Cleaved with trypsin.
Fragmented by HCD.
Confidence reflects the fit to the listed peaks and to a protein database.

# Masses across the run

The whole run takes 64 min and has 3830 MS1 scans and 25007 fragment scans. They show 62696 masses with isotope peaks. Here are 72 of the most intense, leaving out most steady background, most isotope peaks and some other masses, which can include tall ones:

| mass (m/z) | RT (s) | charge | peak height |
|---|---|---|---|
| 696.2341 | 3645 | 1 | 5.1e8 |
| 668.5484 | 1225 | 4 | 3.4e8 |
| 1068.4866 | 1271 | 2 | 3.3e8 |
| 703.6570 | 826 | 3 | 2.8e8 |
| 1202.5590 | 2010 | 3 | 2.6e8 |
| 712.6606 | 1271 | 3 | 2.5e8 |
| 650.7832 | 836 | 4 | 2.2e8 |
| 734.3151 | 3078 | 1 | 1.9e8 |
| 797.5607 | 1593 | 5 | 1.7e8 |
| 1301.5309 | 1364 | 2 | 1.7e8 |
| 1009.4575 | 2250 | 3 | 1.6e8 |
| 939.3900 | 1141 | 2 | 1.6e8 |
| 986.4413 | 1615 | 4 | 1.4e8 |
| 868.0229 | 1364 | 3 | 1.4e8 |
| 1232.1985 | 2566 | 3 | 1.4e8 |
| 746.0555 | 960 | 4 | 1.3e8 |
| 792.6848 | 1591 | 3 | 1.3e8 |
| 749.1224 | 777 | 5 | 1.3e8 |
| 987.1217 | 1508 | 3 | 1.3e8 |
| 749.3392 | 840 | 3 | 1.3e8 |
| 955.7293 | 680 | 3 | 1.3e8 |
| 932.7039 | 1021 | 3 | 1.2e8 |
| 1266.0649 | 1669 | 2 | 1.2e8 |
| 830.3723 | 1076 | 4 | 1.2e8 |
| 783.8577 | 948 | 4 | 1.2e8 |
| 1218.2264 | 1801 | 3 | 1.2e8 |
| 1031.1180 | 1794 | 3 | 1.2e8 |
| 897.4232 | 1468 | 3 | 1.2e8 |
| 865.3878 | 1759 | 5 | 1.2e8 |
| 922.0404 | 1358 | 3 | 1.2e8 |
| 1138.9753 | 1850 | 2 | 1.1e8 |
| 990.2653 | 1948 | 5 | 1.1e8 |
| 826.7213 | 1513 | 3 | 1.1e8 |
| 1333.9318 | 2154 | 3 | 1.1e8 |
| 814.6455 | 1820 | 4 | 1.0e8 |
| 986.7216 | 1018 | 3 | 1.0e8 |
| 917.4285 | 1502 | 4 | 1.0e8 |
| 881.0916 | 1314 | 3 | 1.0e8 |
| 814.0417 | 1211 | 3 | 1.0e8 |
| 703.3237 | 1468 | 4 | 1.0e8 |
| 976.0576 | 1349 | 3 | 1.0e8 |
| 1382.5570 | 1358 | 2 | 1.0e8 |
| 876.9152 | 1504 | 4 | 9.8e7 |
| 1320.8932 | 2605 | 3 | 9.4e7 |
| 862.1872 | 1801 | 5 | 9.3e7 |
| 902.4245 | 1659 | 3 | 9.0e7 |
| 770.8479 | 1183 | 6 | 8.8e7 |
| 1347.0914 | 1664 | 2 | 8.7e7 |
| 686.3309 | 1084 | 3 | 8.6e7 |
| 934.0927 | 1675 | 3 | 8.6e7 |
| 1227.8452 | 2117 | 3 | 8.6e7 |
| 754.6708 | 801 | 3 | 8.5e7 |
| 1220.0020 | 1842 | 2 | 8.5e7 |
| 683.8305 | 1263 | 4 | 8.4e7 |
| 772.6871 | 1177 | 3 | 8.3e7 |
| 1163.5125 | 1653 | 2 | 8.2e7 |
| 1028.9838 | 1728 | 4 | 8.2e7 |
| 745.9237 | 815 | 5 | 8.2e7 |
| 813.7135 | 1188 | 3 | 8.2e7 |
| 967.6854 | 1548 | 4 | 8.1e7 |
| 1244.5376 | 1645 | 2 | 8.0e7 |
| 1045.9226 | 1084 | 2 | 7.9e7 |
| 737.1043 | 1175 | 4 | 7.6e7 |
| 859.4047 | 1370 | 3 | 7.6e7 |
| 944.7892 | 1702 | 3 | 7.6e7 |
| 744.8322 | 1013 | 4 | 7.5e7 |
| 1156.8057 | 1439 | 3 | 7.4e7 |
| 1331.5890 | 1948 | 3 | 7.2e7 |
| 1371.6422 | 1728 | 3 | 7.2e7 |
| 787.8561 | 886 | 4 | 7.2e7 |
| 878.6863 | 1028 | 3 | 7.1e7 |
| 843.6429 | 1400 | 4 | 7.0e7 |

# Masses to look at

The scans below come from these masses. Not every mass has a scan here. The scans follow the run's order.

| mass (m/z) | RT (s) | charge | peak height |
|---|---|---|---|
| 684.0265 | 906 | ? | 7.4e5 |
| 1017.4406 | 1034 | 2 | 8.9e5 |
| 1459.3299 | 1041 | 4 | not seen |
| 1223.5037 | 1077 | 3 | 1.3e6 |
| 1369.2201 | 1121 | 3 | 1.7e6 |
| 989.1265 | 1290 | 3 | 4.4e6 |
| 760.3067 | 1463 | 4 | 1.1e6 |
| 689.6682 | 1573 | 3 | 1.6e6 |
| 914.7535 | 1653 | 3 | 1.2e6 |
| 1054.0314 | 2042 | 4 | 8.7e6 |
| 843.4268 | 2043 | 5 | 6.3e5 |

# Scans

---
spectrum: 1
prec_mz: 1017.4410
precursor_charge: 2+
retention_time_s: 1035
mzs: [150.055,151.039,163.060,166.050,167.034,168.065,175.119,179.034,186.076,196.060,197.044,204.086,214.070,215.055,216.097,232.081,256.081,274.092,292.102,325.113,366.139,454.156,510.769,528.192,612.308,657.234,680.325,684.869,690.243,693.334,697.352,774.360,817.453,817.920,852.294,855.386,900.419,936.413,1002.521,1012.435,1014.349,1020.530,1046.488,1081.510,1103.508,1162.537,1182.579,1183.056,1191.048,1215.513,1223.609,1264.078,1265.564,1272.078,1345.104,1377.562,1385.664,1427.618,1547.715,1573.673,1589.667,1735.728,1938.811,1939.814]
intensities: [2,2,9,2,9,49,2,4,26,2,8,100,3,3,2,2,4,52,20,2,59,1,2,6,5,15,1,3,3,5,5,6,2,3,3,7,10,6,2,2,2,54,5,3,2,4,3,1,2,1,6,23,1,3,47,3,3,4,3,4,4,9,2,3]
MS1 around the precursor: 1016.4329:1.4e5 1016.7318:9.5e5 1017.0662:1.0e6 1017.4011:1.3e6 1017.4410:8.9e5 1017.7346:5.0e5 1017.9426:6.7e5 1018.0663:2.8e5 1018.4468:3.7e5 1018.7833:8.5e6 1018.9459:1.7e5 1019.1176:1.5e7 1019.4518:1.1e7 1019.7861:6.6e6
Assignment: no confident match

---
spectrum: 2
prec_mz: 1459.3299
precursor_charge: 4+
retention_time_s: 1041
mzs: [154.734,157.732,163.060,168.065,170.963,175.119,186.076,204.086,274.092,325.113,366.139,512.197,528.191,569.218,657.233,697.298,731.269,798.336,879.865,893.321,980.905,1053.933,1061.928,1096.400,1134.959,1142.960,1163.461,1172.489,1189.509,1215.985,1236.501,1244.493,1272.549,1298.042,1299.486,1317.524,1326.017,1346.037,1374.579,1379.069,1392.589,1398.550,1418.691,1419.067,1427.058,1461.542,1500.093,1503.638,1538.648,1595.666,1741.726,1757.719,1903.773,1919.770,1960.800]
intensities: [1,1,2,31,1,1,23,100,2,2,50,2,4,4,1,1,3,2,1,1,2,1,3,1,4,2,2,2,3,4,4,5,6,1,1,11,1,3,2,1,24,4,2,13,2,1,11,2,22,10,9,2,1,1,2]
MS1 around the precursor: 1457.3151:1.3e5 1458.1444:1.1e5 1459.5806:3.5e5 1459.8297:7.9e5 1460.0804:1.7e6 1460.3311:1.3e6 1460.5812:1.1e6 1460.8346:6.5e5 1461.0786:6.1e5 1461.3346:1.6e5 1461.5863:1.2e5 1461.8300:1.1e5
Assignment: C(+57.02)EGDVNEC(+57.02)LSNPC(+57.02)DPRGTQNC(+57.02)VQRVNDFHC(+57.02)EC(+57.02)R carrying about 1752 Da of N-glycan of unsettled composition
Match confidence: very likely
Also possible: none found
Marked peaks: HexNAc-2H2O (168.065), y(1) (175.119), HexNAc-H2O (186.076), HexNAc (204.086), NeuAc-H2O (274.092), HexHexNAc (366.139), y(7)^2 (512.197), Hex2HexNAc (528.191), y(8)^2 (569.218), HexHexNAcNeuAc (657.233), Y3^4 (1163.461), y(9) (1236.501), Y5^4 (1244.493), b(23)^2 (1346.037), y(10)-18 (1374.579), y(10) (1392.589), y(24)^2 (1503.638), b(16) (1903.773)

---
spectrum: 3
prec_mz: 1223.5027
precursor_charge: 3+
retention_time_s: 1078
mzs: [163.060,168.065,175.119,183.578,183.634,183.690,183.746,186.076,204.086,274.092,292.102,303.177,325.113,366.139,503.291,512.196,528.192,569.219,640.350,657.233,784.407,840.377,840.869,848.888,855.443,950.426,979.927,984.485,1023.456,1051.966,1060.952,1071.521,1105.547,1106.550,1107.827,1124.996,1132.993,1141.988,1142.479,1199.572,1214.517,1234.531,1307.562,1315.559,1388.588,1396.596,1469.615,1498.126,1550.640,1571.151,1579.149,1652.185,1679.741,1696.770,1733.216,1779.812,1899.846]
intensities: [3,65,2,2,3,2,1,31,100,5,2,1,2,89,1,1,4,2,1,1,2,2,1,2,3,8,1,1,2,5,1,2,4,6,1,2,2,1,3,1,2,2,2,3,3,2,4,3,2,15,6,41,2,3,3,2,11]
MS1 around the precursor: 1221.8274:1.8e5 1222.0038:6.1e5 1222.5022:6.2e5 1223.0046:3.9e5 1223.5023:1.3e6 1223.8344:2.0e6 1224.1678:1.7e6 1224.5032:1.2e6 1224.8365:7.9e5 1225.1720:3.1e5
Assignment: GYYNQSEGGSHTIQR, glycosylated (about 1972 Da of glycan, composition uncertain)
Match confidence: very likely
Also possible: none found
Marked peaks: HexNAc-2H2O (168.065), y(1) (175.119), HexNAc-H2O (186.076), HexNAc (204.086), y(2) (303.177), HexHexNAc (366.139), HexHexNAcFuc (512.196), Hex2HexNAc (528.192), Y0^2 (848.888), y(8) (855.443), Y1^2 (950.426), y(9) (984.485), Y1+Fuc^2 (1023.456), Y2^2 (1051.966), y(10) (1071.521), Y2+Fuc^2 (1124.996), Y3^2 (1132.993), y(11) (1199.572), Y0 (1696.770), Y1 (1899.846)

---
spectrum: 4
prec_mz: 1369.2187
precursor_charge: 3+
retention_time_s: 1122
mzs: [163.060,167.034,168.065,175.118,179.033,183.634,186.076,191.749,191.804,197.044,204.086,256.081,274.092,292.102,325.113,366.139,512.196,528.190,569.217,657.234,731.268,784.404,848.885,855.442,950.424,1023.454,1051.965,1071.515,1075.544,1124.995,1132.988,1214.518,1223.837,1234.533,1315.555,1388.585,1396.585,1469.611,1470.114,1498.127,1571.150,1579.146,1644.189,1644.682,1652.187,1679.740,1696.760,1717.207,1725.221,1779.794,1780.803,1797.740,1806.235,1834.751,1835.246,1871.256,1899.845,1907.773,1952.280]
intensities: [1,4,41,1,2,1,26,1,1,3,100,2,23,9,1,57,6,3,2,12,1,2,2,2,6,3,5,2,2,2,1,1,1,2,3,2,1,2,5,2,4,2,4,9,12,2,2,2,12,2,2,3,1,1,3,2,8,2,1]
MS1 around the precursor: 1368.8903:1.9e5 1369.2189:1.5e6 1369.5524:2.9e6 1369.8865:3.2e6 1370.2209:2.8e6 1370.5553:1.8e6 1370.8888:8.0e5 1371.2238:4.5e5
Assignment: GYYNQSEGGSHTIQR plus an N-glycan near 2409 Da; its composition is open
Match confidence: very likely
Also possible: none found
Marked peaks: HexNAc-2H2O (168.065), y(1) (175.118), HexNAc-H2O (186.076), HexNAc (204.086), NeuAc-H2O (274.092), NeuAc (292.102), HexHexNAc (366.139), HexHexNAcFuc (512.196), Hex2HexNAc (528.190), HexHexNAcNeuAc (657.234), Y0^2 (848.885), y(8) (855.442), Y1^2 (950.424), Y1+Fuc^2 (1023.454), Y2^2 (1051.965), y(10) (1071.515), Y2+Fuc^2 (1124.995), Y3^2 (1132.988), Y0 (1696.760), Y1 (1899.845)

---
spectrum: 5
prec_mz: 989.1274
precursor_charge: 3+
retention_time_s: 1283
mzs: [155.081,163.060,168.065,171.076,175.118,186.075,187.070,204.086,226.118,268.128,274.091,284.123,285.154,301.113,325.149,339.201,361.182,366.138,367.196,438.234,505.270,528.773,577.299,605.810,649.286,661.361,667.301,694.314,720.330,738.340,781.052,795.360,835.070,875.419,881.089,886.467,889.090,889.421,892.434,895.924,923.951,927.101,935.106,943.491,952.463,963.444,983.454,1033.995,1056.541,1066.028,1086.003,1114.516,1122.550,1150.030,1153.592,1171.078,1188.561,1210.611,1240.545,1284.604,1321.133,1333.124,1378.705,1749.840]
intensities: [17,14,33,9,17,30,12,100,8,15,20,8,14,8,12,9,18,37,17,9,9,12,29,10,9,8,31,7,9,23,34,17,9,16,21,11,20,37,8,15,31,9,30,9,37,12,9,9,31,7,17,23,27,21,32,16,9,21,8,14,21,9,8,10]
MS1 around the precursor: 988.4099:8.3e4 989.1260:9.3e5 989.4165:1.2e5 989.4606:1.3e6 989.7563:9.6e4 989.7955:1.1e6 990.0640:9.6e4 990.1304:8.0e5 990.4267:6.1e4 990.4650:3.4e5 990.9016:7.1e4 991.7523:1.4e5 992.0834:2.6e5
Assignment: IGGGVGFGGLEAMNSMAGFGGVGRM(+15.99)GELYR selected as M+2
Match confidence: toss-up
Also possible: IGGGVGFGGLEAMN(+0.98)SMAGFGGVGRM(+15.99)GELYR selected as M+1 [long shot]
Marked peaks (first sequence): y(1) (175.118), y(10)^2 (577.299), y(11)^2 (605.810), y(10) (1153.592), y(23)^2 (1188.561), y(11) (1210.611)

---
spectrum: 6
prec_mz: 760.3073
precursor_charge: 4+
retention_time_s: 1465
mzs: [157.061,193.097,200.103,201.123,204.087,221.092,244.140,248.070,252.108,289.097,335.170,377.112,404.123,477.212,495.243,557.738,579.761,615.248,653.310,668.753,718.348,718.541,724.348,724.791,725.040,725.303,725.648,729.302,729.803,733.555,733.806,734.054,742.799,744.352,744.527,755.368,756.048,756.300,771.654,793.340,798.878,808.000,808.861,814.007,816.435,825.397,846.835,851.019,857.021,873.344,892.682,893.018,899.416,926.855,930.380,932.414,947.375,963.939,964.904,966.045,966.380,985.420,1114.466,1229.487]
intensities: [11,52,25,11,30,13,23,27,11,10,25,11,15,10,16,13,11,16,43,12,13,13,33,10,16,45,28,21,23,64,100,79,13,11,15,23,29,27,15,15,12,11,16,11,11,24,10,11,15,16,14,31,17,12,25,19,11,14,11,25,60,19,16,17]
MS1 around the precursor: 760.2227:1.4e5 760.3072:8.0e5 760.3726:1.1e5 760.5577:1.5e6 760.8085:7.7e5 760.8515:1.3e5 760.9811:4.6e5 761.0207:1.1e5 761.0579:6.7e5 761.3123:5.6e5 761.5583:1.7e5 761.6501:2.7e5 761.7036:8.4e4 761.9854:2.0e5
Assignment: AAGYEQSEHNVC(+57.02)QDIDEC(+57.02)TSGTHNC(+57.02)R
Match confidence: likely
Also possible: none found
Marked peaks: b(3) (200.103), y(11)^2 (668.753), y(24)^4 (724.791), y(24)^4 iso1 (725.040), y(12)^2 (725.303), b(13)-17^2 (729.302), b(13)-17^2 iso1 (729.803), prec-17^4 (756.048), prec-17^4 iso1 (756.300), y(14)^2 (846.835), y(22)^3 (892.682), y(22)^3 iso1 (893.018), y(15)^2 (926.855), y(8) (932.414), b(17)-18^2 (964.904), y(24)^3 (966.045), y(24)^3 iso1 (966.380)

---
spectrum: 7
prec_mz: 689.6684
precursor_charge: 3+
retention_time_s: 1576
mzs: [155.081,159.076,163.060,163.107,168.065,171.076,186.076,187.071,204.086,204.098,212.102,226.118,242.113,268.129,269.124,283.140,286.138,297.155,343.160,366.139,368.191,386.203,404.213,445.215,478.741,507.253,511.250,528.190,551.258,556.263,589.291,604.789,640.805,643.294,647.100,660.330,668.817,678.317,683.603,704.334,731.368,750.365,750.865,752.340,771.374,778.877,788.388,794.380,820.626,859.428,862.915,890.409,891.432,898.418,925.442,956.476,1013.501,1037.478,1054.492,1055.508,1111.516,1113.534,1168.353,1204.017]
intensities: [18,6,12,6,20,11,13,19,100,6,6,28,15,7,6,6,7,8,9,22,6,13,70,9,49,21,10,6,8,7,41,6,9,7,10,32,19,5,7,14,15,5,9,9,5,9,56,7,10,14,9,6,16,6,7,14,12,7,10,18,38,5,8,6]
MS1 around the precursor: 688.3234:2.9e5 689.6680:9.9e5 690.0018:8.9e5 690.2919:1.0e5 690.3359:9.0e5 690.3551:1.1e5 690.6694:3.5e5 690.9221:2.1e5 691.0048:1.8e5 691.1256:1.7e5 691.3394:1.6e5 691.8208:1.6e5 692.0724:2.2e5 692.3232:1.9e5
Assignment: GEVGPAGPNGFAGPAGSAGQP(+15.99)GAK
Match confidence: long shot
Also possible: none found
Marked peaks: a(2) (159.076), b(2) (187.071), int. GPA (226.118), int. P(+15.99)GA (242.113), b(3)-18 (268.129), int. GPN (269.124), int. GPAG (283.140), b(3) (286.138), int. AGPA (297.155), b(4) (343.160), y(11)^2 (478.741), y(12)^2 (507.253), b(6) (511.250), y(8) (731.368), y(17)^2 (750.365), y(17)^2 iso1 (750.865), y(18)^2 (778.877), y(9) (788.388), y(10) (859.428), y(20)^2 (862.915), y(21)^2 (891.432), y(11) (956.476), y(12) (1013.501), b(12) (1054.492), b(13) (1111.516)

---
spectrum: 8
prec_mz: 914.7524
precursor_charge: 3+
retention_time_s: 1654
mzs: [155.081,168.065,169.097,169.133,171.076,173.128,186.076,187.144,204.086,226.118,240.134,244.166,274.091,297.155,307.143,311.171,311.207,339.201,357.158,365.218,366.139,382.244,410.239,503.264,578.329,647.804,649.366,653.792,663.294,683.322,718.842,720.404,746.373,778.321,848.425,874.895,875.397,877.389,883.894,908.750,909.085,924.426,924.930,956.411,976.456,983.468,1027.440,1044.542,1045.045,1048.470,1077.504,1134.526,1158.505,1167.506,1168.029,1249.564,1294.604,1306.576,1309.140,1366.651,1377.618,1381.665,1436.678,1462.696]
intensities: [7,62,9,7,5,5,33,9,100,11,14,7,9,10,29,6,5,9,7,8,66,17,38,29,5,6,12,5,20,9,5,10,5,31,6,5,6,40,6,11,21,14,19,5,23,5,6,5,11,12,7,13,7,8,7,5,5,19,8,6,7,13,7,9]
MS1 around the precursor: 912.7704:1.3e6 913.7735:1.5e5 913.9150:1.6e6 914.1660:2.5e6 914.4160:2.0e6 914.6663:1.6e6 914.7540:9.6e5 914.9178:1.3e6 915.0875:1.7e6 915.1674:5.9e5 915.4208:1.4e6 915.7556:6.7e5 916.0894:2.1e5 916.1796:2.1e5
Assignment: FDGRLGFPGGFVDAQDSC(+57.02)LEDGLNR
Match confidence: toss-up
Also possible: none found
Marked peaks: y(11)^2 (653.792), b(13)^2 (683.322), b(14)^2 (718.842), b(17)-18^2 (874.895), b(17)-17^2 (875.397), b(17)^2 (883.894), prec-18^3 (908.750), prec-17^3 (909.085), y(8) (976.456), b(11)-17 (1134.526), y(11) (1306.576), y(12) (1377.618), b(14) (1436.678)

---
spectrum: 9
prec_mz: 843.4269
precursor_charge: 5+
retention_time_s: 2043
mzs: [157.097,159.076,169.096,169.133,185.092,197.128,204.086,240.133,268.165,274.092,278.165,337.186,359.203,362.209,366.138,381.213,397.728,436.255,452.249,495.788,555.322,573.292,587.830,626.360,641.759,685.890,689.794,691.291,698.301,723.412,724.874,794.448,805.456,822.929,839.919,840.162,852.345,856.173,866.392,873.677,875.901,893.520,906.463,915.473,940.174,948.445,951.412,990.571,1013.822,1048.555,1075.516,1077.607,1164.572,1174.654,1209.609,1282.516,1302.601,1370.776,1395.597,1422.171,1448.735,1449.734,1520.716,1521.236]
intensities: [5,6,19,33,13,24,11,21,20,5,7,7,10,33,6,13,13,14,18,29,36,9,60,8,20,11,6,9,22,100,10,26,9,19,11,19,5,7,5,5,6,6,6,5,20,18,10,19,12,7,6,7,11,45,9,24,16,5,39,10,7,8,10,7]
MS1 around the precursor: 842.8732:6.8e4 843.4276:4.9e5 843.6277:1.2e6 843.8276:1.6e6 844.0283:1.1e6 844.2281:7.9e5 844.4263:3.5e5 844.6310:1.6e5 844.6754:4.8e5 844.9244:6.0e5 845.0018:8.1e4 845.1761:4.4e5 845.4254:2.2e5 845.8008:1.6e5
Assignment: GEGDIHENVDTDLPGSLGQSEEKPVPAAPVPSPVAPAPVPSR
Match confidence: very likely
Also possible: none found
Marked peaks: int. PS-28 (157.097), a(2) (159.076), int. PA (169.096), int. PV-28 (169.133), int. PS (185.092), int. PV (197.128), int. PAA (240.133), int. LPG (268.165), y(5)^2 (278.165), int. PAAP (337.186), y(3) (359.203), y(7)^2 (362.209), int. PVPS (381.213), y(8)^2 (397.728), int. PVPAA (436.255), int. PSPVA (452.249), y(10)^2 (495.788), y(5) (555.322), y(12)^2 (587.830), y(6) (626.360), b(12)^2 (641.759), y(14)^2 (685.890), b(13)-17^2 (689.794), b(13)^2 (698.301), y(7) (723.412), y(8) (794.448), y(17)^2 (805.456), b(8) (852.345), b(17)-18^2 (866.392), y(9) (893.520), y(29)^3 (940.174), b(28)^3 (948.445), b(9) (951.412), y(10) (990.571), b(30)^3 (1013.822), y(11) (1077.607), y(12) (1174.654), b(12) (1282.516), b(25)^2 (1302.601), y(14) (1370.776), b(13) (1395.597), b(28)^2 (1422.171)

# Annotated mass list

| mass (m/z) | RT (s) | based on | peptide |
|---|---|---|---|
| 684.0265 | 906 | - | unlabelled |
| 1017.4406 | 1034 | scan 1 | unlabelled |
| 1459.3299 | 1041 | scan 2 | C(+57.02)EGDVNEC(+57.02)LSNPC(+57.02)DPRGTQNC(+57.02)VQRVNDFHC(+57.02)EC(+57.02)R with an N-glycan of about 1752 Da, composition not settled |
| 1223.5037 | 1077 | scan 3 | GYYNQSEGGSHTIQR, glycosylated (about 1972 Da of glycan, composition uncertain) |
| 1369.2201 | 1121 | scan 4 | GYYNQSEGGSHTIQR, glycosylated (about 2409 Da of glycan, composition uncertain) |
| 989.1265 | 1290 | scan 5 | IGGGVGFGGLEAMNSMAGFGGVGRM(+15.99)GELYR selected as M+2 (only a guess) |
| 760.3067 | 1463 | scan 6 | AAGYEQSEHNVC(+57.02)QDIDEC(+57.02)TSGTHNC(+57.02)R (uncertain) |
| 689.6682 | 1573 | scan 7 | GEVGPAGPNGFAGPAGSAGQP(+15.99)GAK (only a guess) |
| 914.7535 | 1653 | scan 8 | FDGRLGFPGGFVDAQDSC(+57.02)LEDGLNR (uncertain) |
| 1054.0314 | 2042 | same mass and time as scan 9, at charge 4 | GEGDIHENVDTDLPGSLGQSEEKPVPAAPVPSPVAPAPVPSR |
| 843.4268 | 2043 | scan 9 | GEGDIHENVDTDLPGSLGQSEEKPVPAAPVPSPVAPAPVPSR |